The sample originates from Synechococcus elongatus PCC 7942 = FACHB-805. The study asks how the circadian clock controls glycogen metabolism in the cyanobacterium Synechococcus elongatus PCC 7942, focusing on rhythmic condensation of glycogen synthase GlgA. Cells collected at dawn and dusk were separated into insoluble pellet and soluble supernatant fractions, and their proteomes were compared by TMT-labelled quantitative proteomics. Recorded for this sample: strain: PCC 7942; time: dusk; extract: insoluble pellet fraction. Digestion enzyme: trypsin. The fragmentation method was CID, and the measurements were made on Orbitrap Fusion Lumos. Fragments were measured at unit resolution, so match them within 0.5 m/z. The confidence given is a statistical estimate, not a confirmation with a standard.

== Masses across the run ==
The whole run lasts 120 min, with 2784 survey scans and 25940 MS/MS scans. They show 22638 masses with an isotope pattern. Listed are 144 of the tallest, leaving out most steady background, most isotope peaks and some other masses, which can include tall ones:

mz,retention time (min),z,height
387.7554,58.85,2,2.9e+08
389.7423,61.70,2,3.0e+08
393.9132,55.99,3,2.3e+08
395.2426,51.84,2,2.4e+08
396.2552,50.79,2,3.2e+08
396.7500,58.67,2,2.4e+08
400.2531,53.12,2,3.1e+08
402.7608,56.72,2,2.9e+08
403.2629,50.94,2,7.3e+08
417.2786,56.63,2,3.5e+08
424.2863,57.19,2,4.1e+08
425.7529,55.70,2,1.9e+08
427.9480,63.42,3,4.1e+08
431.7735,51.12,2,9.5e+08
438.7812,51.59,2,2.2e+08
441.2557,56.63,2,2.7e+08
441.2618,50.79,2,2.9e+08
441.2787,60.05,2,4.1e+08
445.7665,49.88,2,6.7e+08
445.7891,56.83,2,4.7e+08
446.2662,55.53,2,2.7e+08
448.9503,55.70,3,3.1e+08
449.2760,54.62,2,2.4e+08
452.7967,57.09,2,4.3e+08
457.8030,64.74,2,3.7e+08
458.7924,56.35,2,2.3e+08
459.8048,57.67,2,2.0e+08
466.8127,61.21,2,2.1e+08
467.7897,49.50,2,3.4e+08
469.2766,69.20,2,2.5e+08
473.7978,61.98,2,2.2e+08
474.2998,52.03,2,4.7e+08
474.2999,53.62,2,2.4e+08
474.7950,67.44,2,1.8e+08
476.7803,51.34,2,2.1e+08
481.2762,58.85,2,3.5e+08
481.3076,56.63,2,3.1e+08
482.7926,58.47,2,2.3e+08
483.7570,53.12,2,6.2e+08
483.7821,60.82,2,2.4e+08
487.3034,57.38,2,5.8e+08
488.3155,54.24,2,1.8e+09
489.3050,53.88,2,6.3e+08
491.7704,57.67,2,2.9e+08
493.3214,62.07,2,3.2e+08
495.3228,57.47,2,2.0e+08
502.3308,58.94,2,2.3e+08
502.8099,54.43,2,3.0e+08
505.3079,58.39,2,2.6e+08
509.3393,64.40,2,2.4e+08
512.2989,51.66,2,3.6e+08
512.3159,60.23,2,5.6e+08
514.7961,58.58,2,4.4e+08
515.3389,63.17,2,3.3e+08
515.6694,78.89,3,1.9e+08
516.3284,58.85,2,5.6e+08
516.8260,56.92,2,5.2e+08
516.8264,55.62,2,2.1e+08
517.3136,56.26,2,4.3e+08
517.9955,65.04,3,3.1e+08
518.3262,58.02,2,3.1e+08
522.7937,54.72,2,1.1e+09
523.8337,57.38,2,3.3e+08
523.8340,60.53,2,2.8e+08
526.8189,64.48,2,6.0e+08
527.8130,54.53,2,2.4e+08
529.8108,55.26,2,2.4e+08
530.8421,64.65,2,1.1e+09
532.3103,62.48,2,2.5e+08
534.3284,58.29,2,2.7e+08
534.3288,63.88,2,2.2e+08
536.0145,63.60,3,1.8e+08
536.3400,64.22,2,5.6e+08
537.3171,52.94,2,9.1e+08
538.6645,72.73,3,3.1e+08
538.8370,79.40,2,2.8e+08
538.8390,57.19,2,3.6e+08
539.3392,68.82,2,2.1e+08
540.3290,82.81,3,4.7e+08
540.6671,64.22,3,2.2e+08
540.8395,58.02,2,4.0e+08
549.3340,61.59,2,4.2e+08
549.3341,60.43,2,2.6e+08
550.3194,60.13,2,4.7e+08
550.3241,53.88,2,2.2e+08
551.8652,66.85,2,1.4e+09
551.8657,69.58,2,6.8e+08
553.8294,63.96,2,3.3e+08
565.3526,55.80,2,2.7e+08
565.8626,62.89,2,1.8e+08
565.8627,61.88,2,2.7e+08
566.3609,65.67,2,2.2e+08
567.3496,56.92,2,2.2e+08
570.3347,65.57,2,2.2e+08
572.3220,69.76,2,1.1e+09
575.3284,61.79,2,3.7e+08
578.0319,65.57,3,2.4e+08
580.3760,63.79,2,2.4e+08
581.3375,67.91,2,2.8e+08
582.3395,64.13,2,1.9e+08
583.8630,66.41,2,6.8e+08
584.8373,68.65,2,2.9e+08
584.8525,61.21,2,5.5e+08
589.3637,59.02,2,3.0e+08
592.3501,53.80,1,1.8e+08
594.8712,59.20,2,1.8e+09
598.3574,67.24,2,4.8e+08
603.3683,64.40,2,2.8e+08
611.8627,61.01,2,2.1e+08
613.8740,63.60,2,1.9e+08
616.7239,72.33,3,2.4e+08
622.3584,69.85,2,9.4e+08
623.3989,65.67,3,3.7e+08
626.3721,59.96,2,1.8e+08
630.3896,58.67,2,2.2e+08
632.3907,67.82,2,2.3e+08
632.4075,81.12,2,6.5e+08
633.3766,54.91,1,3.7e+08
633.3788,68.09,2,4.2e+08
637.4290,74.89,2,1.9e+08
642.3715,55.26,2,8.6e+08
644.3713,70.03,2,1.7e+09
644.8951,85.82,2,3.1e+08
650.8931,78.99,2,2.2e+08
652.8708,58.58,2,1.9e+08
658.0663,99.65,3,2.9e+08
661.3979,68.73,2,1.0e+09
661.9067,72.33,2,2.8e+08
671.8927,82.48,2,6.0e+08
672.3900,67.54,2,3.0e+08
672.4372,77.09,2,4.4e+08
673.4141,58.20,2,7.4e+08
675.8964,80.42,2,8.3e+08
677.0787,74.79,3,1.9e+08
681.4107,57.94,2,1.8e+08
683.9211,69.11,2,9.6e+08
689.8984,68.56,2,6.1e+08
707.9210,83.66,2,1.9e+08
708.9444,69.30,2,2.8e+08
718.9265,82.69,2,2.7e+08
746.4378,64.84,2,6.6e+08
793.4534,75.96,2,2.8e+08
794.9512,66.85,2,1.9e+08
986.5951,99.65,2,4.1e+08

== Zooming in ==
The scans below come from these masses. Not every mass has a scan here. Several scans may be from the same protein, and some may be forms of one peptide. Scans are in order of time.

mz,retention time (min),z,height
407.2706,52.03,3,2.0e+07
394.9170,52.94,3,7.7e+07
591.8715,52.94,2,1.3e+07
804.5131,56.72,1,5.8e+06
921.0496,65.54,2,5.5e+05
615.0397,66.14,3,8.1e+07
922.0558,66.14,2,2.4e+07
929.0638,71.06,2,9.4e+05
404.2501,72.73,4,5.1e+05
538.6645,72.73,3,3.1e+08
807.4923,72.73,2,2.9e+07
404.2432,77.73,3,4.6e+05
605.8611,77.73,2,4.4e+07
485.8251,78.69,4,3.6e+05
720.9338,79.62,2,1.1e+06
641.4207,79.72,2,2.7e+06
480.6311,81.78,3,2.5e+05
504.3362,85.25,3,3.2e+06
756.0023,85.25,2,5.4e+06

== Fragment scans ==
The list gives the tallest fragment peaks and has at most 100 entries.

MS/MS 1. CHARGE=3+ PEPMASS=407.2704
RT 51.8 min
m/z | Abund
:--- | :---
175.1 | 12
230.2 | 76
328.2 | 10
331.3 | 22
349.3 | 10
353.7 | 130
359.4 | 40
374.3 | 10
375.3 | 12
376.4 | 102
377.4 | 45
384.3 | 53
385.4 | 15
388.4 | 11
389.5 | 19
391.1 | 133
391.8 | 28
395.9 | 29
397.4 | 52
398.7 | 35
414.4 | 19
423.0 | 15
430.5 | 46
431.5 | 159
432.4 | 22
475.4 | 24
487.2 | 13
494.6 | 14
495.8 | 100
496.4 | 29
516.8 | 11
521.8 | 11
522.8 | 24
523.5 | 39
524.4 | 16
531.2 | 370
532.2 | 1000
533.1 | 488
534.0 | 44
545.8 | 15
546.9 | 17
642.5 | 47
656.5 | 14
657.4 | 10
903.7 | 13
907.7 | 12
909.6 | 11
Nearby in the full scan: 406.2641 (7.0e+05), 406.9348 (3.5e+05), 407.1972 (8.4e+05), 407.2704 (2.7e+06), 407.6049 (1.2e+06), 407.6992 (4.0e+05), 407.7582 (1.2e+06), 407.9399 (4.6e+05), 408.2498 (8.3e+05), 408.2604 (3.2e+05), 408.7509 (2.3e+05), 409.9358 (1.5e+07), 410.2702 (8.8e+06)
Best hit: no reliable match

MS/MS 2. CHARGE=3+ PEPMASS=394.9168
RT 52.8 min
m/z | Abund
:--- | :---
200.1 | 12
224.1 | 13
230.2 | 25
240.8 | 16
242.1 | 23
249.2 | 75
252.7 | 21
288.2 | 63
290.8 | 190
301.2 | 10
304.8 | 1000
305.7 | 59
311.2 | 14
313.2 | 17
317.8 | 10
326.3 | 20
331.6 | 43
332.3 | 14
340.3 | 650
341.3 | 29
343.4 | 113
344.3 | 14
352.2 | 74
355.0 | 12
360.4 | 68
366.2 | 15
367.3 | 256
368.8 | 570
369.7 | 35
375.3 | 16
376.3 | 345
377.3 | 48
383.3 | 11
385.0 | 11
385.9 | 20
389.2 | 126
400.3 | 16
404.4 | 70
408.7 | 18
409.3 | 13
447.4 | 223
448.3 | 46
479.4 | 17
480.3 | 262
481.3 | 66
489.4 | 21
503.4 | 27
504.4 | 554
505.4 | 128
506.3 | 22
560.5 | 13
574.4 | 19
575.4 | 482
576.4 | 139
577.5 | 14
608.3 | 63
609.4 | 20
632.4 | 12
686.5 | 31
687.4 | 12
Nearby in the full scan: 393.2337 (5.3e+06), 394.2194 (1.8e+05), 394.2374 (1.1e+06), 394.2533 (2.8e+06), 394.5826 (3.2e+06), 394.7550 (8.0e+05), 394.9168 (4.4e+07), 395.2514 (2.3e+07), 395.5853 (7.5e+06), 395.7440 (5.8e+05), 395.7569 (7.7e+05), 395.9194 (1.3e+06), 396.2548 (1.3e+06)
Best hit: [+229.1629]-HIQAGAK[+229.1629]
Confidence: 99%
Protein: Glyceraldehyde-3-phosphate dehydrogenase (gap2, Q9R6W2)
Ions assigned: b3++ (304.8); b4++ (340.3); b5++ (368.8); y3 (504.4); y4 (575.4); y1 (376.3); b2 (480.3); b1 (367.3); y2 (447.4); y4 isotope (576.4); y3 isotope (505.4); p-H2O+++ (389.2); y5-H2O++ (343.4); y5++ (352.2); b6++ (404.4); b2 isotope (481.3); b3 (608.3); y4++ (288.2); y1 isotope (377.3); y2 isotope (448.3); y5-NH3 (686.5); y3++ (252.7); b3 isotope (609.4); y5-NH3 isotope (687.4)

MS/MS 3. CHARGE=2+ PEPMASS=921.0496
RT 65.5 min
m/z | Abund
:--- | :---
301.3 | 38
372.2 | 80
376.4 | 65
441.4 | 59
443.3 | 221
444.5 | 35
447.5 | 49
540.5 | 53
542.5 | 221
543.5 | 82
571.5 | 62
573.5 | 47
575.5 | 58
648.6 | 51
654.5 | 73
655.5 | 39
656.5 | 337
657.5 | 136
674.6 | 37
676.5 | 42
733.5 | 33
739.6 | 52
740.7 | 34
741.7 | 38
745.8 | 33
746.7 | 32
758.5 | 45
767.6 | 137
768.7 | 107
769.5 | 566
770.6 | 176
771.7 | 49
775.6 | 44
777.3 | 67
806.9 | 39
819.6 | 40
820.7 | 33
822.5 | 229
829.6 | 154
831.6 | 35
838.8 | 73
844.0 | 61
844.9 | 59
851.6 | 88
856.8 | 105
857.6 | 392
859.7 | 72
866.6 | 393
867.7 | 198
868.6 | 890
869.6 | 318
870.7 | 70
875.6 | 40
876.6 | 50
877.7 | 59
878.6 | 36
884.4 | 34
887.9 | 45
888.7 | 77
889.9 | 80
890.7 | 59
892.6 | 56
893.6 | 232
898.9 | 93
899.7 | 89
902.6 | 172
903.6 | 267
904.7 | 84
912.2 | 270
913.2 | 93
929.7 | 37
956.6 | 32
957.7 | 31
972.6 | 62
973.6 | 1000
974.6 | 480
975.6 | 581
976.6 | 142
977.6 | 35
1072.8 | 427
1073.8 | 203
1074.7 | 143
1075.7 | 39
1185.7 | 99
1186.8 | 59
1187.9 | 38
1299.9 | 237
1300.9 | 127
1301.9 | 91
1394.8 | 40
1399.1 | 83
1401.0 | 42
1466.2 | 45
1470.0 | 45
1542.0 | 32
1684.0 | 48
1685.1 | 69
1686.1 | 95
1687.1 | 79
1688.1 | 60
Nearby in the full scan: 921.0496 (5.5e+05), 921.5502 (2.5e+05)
Best hit: ARAAAVNIVPTTTGAAK[+229.1629]
Confidence: 90%
Protein: Glyceraldehyde-3-phosphate dehydrogenase (gap2, Q9R6W2)
Ions assigned: y8 (975.6); b9 (866.6); p-H2O++ (912.2); b9 isotope (867.7); y8 isotope (976.6); b8 (767.6); b7 (654.5); y1 (376.4); b5 (441.4); y4 (575.5); b6 (540.5); a8 (739.6); y2 (447.5); y5 (676.5); y12 (1401.0); b15 (1394.8); b7 isotope (655.5)

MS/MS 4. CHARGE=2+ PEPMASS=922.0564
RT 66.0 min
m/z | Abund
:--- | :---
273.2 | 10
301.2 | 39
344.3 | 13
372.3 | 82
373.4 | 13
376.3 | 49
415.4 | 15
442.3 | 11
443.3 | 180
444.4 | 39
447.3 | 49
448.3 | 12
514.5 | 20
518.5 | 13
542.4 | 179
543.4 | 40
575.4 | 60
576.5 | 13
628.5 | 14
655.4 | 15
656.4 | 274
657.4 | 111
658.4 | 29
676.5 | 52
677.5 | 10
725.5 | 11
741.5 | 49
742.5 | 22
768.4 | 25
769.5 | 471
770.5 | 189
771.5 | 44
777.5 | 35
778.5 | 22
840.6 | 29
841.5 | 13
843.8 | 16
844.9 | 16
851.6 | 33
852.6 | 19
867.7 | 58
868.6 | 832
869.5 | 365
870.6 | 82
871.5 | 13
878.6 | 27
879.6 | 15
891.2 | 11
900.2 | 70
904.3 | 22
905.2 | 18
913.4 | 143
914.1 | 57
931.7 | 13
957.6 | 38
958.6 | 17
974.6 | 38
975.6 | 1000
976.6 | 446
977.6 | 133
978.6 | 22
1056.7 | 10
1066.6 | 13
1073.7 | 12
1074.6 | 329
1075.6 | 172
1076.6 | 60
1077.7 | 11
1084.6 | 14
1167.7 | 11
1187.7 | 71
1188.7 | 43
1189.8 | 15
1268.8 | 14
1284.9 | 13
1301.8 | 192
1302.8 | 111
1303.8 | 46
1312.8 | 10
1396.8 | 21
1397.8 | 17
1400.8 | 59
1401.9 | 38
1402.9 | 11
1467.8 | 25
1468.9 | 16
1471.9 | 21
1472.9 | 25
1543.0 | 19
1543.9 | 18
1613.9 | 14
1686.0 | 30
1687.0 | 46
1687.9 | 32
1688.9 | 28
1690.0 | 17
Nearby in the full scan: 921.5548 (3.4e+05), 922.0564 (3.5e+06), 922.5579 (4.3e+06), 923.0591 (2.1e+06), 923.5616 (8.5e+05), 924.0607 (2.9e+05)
Relative to scan 3, the neutral mass is about 2.01 Da heavier. Shared peaks include that scan's y1, y2, y4, y5, y8 and y12.
Best hit: [+229.1629]-AAAVNIVPTTTGAAK[+229.1629]
Confidence: 99%
Protein: Glyceraldehyde-3-phosphate dehydrogenase (gap2, Q9R6W2)
Ions assigned: y8 (975.6); b7 (868.6); b6 (769.5); y8 isotope (976.6); b7 isotope (869.5); y9 (1074.6); b5 (656.4); y11 (1301.8); b6 isotope (770.5); b3 (443.3); b4 (542.4); y9 isotope (1075.6); p-H2O++ (913.4); b5 isotope (657.4); y11 isotope (1302.8); b2 (372.3); y10 (1187.7); y4 (575.4); y12 (1400.8); y5 (676.5); y1 (376.3); y2 (447.3); a6 (741.5); y10 isotope (1188.7); b4 isotope (543.4); b3 isotope (444.4); b1 (301.2); y12 isotope (1401.9); y8-H2O (957.6); y6 (777.5); b7-NH3 (851.6); a7 (840.6); y7 (878.6); b14 (1467.8); y6 isotope (778.5); b13 (1396.8); y13 (1471.9); b7-NH3 isotope (852.6); b13 isotope (1397.8); b14 isotope (1468.9); y7 isotope (879.6); b9 (1066.6); y4 isotope (576.5); b2 isotope (373.4); y2 isotope (448.3); b10 (1167.7); y5 isotope (677.5)

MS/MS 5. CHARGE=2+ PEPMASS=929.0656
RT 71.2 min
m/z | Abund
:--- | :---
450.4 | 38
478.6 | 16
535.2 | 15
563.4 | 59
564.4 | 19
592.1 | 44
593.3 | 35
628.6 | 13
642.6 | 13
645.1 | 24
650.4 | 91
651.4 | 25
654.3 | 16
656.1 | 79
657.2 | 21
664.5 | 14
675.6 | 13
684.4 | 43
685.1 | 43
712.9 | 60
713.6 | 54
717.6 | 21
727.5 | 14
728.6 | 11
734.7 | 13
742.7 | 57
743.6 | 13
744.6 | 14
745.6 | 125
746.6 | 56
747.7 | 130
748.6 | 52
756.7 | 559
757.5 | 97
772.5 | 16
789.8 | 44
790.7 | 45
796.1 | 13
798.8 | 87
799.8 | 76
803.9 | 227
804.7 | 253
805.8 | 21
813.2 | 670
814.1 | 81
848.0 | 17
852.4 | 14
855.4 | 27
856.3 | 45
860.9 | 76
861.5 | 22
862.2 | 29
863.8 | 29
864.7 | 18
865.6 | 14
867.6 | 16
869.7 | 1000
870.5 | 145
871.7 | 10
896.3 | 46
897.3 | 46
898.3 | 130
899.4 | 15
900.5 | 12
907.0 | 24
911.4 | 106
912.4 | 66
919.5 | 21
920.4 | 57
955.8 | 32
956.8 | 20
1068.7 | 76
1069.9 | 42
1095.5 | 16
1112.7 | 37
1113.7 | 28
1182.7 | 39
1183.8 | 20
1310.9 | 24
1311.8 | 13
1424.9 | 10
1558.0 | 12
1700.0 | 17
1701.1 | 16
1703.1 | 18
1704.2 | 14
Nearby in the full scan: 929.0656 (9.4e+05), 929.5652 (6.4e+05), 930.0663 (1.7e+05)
Best hit: no reliable match

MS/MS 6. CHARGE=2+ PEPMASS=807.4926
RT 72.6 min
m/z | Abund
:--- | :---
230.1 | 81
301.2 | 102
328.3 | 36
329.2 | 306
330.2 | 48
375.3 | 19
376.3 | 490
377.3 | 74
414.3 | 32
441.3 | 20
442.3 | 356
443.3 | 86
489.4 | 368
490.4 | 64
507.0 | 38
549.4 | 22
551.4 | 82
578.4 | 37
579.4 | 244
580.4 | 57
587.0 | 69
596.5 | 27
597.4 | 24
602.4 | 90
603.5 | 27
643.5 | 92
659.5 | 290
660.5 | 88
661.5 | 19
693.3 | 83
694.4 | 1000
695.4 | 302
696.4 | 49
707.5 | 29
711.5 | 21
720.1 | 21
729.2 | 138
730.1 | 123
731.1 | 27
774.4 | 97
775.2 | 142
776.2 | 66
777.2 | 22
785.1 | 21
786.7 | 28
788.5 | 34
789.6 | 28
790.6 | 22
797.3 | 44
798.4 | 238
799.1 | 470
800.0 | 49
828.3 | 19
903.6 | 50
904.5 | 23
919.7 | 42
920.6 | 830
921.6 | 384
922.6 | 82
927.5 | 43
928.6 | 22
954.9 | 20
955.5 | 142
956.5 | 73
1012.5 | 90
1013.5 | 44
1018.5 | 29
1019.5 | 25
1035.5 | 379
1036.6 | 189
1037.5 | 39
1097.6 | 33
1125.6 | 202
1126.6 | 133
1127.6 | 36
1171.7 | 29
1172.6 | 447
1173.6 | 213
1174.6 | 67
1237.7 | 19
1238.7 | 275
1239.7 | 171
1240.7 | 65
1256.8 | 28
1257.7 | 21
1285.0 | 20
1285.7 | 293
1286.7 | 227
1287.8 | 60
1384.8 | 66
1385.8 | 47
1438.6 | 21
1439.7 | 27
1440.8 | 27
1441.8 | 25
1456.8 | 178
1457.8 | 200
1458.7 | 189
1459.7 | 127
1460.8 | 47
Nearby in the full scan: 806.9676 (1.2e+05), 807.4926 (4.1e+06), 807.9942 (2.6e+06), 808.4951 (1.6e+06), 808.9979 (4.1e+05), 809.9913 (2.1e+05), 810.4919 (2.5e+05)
Best hit: [+229.1629]-VLHDNFGIIK[+229.1629]
Confidence: 99%
Protein: Glyceraldehyde-3-phosphate dehydrogenase (gap2, Q9R6W2)
Ions assigned: b4 (694.4); y6 (920.6); y1 (376.3); y8 (1172.6); y6 isotope (921.6); y7 (1035.5); y2 (489.4); b2 (442.3); b1 (329.2); b4 isotope (695.4); y9 (1285.7); y4 (659.5); b9 (1238.7); b3 (579.4); p-H2O++ (798.4); y9 isotope (1286.7); y8 isotope (1173.6); b8 (1125.6); y7 isotope (1036.6); b9 isotope (1239.7); b6 (955.5); b8 isotope (1126.6); a1 (301.2); y9++ (643.5); b7 (1012.5); y3 (602.4); y4 isotope (660.5); b2 isotope (443.3); a3 (551.4); y1 isotope (377.3); b6 isotope (956.5); y8++ (587.0); y2 isotope (490.4); b3 isotope (580.4); y6-NH3 (903.6); b7 isotope (1013.5); a6 (927.5); y5-H2O (788.5); a8 (1097.6); a2 (414.3); y7-NH3 (1018.5); y3 isotope (603.5); y6-NH3 isotope (904.5)

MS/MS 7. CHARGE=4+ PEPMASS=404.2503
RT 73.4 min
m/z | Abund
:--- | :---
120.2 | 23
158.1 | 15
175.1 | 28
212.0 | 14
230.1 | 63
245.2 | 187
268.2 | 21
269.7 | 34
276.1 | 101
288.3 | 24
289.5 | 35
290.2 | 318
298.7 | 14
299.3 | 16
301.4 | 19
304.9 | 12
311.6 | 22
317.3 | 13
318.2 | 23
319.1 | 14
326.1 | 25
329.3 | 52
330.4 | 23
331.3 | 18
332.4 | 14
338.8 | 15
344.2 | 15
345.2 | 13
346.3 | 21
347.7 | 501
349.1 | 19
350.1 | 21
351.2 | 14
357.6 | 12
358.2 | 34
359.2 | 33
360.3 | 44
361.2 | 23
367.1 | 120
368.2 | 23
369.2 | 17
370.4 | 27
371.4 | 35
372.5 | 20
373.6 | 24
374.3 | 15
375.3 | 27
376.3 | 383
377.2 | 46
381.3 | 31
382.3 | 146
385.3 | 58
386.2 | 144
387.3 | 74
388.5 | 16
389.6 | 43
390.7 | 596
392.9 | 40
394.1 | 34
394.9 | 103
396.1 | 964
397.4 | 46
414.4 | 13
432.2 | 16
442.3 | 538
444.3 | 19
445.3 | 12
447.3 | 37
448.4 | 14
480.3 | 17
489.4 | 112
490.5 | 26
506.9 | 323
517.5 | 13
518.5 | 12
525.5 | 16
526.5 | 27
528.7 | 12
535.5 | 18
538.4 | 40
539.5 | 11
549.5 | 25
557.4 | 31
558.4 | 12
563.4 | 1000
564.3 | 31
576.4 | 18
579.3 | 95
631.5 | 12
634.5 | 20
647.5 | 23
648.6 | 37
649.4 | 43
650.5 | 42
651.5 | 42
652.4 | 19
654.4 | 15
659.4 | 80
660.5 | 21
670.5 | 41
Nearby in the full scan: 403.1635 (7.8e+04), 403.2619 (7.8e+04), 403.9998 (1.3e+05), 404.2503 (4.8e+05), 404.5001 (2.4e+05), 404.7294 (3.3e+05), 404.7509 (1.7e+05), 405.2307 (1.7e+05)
Same neutral mass as scan 6, at another charge. Shared peaks include that scan's b1, b2, b3, y1, y2 and y4.
Best hit: [+229.1629]-VLHDNFGIIK[+229.1629]
Confidence: 99%
Protein: Glyceraldehyde-3-phosphate dehydrogenase (gap2, Q9R6W2)
Ions assigned: b8++ (563.4); b2 (442.3); b4++ (347.7); y1 (376.3); b7++ (506.9); b3++ (290.2); y2++ (245.2); y2 (489.4); b3 (579.3); y4 (659.4); b1 (329.3); y1 isotope (377.2); y2 isotope (490.5); F immonium (120.2); y4 isotope (660.5)

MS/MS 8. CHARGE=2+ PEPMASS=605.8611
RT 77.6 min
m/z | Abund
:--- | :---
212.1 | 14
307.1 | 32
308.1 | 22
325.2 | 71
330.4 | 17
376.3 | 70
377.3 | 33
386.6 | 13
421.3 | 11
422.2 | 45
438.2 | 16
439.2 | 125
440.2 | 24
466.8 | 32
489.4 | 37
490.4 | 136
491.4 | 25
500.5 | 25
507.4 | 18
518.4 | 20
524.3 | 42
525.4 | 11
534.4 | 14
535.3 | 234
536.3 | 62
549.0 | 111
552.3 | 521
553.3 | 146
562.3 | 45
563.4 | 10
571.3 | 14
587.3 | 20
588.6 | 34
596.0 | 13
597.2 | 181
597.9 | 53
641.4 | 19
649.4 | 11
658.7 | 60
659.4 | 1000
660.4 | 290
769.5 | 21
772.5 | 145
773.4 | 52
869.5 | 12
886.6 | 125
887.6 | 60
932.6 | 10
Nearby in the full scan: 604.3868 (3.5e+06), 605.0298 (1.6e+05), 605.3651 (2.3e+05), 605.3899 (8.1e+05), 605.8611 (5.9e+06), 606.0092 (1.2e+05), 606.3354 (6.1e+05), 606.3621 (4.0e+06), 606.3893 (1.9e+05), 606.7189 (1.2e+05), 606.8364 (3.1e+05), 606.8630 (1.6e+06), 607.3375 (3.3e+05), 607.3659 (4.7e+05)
Best hit: NPLNLPWK[+229.1629]
Confidence: 99%
Protein: Glyceraldehyde-3-phosphate dehydrogenase (gap2, Q9R6W2)
Ions assigned: y3 (659.4); b5 (552.3); y3 isotope (660.4); b5-NH3 (535.3); b5 isotope (553.3); y4 (772.5); y5 (886.6); b4 (439.2); y7++ (549.0); b3 (325.2); y1 (376.3); b5-NH3 isotope (536.3); y5 isotope (887.6); y4 isotope (773.4); b4-NH3 (422.2); y2 (562.3); a5 (524.3); b3-H2O (307.1); y6++ (500.5); b4 isotope (440.2); b5-H2O (534.4); b2 (212.1); b4-H2O (421.3); b6 (649.4); y2 isotope (563.4)

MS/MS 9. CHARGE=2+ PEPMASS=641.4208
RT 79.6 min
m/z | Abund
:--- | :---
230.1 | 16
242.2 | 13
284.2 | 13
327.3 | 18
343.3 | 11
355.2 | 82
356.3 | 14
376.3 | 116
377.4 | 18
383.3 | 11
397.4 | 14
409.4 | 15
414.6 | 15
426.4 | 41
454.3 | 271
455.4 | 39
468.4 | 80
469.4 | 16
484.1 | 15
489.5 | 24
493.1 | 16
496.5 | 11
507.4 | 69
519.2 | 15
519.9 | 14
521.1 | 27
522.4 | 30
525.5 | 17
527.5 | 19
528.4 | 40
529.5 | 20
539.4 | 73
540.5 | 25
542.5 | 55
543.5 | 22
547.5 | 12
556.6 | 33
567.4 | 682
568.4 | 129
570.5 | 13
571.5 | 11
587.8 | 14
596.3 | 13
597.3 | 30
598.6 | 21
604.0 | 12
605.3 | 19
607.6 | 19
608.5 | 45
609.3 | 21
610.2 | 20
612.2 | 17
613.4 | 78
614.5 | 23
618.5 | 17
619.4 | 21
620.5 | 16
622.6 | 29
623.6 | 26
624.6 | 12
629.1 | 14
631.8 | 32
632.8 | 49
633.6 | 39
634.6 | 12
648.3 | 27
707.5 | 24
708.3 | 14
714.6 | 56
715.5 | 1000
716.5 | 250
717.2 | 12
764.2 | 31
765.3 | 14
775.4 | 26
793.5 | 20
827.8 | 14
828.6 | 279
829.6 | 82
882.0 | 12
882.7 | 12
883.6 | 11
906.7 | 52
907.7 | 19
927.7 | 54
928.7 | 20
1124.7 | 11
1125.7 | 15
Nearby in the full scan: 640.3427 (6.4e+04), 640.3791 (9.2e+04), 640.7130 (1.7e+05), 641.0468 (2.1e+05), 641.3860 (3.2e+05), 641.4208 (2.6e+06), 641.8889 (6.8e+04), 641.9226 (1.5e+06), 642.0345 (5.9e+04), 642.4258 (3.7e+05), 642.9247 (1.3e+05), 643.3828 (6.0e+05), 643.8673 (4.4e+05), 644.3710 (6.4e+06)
Best hit: AVALVIPELK[+229.1629]
Confidence: 99%
Protein: Glyceraldehyde-3-phosphate dehydrogenase (gap2, Q9R6W2)
Ions assigned: y4 (715.5); b6 (567.4); y5 (828.6); b5 (454.3); y4 isotope (716.5); b6 isotope (568.4); y1 (376.3); b4 (355.2); y5 isotope (829.6); a6 (539.4); y6 (927.7); b9 (906.7); a5 (426.4); b5 isotope (455.4); y8++ (556.6); y7++ (521.1); y2 (489.5); b8 (793.5); y6 isotope (928.7); b9 isotope (907.7); y1 isotope (377.4); b4 isotope (356.3)

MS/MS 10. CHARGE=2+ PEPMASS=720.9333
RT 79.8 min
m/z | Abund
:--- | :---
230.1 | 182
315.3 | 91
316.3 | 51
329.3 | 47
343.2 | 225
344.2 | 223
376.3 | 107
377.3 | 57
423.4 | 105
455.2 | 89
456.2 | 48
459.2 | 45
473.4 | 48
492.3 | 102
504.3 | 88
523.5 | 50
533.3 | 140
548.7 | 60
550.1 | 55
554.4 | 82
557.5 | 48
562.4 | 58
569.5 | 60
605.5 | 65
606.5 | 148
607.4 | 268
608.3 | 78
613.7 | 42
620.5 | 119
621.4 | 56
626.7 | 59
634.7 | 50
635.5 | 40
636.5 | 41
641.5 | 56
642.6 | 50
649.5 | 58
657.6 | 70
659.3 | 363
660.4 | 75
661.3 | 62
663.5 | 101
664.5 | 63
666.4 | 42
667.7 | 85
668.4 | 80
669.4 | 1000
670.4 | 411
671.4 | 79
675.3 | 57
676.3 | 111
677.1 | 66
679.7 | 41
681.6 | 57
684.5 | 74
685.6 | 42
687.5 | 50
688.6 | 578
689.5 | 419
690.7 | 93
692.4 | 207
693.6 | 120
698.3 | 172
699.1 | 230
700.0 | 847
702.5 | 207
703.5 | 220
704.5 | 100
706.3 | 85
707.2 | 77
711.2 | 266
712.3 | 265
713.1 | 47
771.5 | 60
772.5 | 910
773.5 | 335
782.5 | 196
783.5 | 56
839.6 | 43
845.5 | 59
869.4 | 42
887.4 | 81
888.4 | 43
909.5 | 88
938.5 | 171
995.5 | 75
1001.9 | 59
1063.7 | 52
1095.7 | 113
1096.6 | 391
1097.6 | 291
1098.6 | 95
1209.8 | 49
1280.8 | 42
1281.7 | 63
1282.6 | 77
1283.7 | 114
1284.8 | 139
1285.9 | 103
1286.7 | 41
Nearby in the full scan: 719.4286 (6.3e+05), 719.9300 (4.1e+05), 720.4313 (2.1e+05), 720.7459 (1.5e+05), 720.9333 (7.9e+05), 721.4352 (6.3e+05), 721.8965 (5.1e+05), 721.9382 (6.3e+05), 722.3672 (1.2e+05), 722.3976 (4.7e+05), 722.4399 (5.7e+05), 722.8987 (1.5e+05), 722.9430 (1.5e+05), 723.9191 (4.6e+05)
Against scan 8, this peptide measures about 230.14 Da heavier. Recurring here: that scan's y1, y2, y3 and y4. Shifted by that mass: scan 8's b4 to 669.4, b5 to 782.5.
Best hit: [+229.1629]-NPLN[+0.9840]LPWK[+229.1629]
Confidence: 99%
Protein: Glyceraldehyde-3-phosphate dehydrogenase (gap2, Q9R6W2)
Ions assigned: b4 (669.4); y4 (772.5); b4 isotope (670.4); y3 (659.3); y4 isotope (773.5); b1 (344.2); b5 (782.5); y1 (376.3); b2-H2O (423.4); b3 (554.4); y3 isotope (660.4); y2 (562.4); b5 isotope (783.5)

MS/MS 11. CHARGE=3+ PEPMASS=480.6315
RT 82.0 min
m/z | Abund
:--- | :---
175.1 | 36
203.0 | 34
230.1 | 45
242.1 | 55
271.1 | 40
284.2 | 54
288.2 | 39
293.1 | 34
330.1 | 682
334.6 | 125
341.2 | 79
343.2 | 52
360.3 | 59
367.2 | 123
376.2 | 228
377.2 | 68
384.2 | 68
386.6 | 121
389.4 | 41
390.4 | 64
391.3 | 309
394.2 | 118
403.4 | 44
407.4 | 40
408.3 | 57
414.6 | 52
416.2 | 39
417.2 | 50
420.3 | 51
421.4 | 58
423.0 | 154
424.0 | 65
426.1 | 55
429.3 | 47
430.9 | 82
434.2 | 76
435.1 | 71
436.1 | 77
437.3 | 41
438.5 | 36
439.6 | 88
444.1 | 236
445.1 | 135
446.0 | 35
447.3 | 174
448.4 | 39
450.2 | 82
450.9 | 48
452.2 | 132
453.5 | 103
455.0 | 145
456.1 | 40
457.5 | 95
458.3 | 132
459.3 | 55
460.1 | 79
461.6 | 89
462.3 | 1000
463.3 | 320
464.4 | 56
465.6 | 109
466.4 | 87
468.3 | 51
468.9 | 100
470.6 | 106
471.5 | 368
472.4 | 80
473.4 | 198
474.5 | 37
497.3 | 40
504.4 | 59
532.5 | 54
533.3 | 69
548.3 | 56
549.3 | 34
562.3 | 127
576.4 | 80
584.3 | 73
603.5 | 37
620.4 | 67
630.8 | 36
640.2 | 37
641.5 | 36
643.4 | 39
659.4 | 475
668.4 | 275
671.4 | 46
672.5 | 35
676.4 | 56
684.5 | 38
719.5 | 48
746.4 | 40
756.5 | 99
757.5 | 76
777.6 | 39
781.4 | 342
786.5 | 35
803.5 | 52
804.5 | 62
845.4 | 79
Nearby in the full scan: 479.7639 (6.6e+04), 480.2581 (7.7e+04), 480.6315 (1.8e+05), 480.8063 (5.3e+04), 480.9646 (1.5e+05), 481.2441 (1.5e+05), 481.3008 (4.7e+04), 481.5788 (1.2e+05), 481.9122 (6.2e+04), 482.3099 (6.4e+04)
Relative to scan 8, this peptide measures about 229.17 Da heavier. Recurring here: that scan's y1, y2 and y3. Shifted by that mass: scan 8's b4 to 668.4, b5 to 781.4.
Best hit: [+229.1629]-NPLNLPWK[+229.1629]
Confidence: 99%
Protein: Glyceraldehyde-3-phosphate dehydrogenase (gap2, Q9R6W2)
Ions assigned: y3++ (330.1); y3 (659.4); b5 (781.4); b5++ (391.3); b4 (668.4); y5++ (444.1); y1 (376.2); y2 (562.3); b4++ (334.6); y4++ (386.6); b6++ (439.6); b6-H2O++ (430.9); y1 isotope (377.2)

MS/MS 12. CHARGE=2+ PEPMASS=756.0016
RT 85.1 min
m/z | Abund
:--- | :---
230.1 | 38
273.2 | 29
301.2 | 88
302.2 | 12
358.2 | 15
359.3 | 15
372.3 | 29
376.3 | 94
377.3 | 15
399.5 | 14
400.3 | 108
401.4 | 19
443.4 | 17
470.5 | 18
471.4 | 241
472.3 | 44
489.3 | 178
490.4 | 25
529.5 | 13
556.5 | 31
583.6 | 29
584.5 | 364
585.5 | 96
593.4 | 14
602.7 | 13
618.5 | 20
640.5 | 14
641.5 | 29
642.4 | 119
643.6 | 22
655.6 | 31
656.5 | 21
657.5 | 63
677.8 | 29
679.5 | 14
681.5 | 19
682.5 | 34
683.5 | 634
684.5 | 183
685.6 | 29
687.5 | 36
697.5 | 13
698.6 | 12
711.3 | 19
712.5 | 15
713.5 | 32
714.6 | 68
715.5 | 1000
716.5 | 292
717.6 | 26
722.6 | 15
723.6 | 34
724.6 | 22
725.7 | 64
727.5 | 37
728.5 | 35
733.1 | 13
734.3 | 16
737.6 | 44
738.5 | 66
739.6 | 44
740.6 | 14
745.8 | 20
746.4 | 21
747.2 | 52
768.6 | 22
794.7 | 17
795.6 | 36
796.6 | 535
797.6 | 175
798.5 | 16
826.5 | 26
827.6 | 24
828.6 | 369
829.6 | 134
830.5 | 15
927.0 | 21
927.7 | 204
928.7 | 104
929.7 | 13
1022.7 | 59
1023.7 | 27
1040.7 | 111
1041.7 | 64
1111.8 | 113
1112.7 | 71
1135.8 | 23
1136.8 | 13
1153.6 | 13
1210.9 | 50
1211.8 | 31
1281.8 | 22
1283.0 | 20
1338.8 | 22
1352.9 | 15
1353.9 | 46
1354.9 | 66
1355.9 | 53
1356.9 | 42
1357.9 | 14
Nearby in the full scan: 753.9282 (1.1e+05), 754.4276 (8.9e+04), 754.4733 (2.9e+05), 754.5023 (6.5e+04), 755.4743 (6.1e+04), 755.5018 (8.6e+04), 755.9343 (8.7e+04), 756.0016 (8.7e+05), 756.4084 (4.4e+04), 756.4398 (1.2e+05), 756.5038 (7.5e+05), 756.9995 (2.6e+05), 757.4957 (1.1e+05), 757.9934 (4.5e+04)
Relative to scan 9, the neutral mass is about 229.16 Da heavier. Recurring here: scan 9's y1, y2, y4, y5 and y6. Moved by the same mass: scan 9's b4 to 584.5, b5 to 683.5, b6 to 796.6, b9 to 1135.8.
Best hit: [+229.1629]-AVALVIPELK[+229.1629]
Confidence: 99%
Protein: Glyceraldehyde-3-phosphate dehydrogenase (gap2, Q9R6W2)
Ions assigned: y4 (715.5); b5 (683.5); b6 (796.6); y5 (828.6); b4 (584.5); y4 isotope (716.5); b3 (471.4); y6 (927.7); b5 isotope (684.5); y2 (489.3); b6 isotope (797.6); y5 isotope (829.6); y8 (1111.8); y7 (1040.7); b2 (400.3); y6 isotope (928.7); b4 isotope (585.5); y1 (376.3); b1 (301.2); y8 isotope (1112.7); y7 isotope (1041.7); p-H2O++ (747.2); y9 (1210.9); y9 isotope (1211.8); a2 (372.3); a1 (273.2); y2 isotope (490.4); b9 (1135.8); a6 (768.6); y3 (618.5); b2 isotope (401.4); y1 isotope (377.3); b9 isotope (1136.8)

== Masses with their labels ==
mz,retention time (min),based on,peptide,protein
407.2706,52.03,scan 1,unassigned,-
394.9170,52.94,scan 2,[+229.1629]-HIQAGAK[+229.1629],gap2
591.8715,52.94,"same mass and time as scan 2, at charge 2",[+229.1629]-HIQAGAK[+229.1629],gap2
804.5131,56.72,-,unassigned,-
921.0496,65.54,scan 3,ARAAAVNIVPTTTGAAK[+229.1629],gap2
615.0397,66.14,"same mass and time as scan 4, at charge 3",[+229.1629]-AAAVNIVPTTTGAAK[+229.1629],gap2
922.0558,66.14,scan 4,[+229.1629]-AAAVNIVPTTTGAAK[+229.1629],gap2
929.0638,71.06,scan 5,unassigned,-
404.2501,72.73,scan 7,[+229.1629]-VLHDNFGIIK[+229.1629],gap2
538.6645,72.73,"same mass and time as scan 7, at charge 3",[+229.1629]-VLHDNFGIIK[+229.1629],gap2
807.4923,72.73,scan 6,[+229.1629]-VLHDNFGIIK[+229.1629],gap2
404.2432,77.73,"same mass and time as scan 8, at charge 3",NPLNLPWK[+229.1629],gap2
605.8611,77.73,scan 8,NPLNLPWK[+229.1629],gap2
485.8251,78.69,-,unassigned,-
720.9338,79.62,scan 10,[+229.1629]-NPLN[+0.9840]LPWK[+229.1629],gap2
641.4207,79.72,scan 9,AVALVIPELK[+229.1629],gap2
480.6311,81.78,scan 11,[+229.1629]-NPLNLPWK[+229.1629],gap2
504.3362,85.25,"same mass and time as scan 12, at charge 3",[+229.1629]-AVALVIPELK[+229.1629],gap2
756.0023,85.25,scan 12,[+229.1629]-AVALVIPELK[+229.1629],gap2

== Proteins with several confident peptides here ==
- Scans 2, 3, 4, 6, 7, 8, 9, 10, 11 and 12: 6 peptides of Glyceraldehyde-3-phosphate dehydrogenase (gap2, Q9R6W2). These scans cover residues 81-88, 111-117, 166-175 and 201-227 of its 339 residues.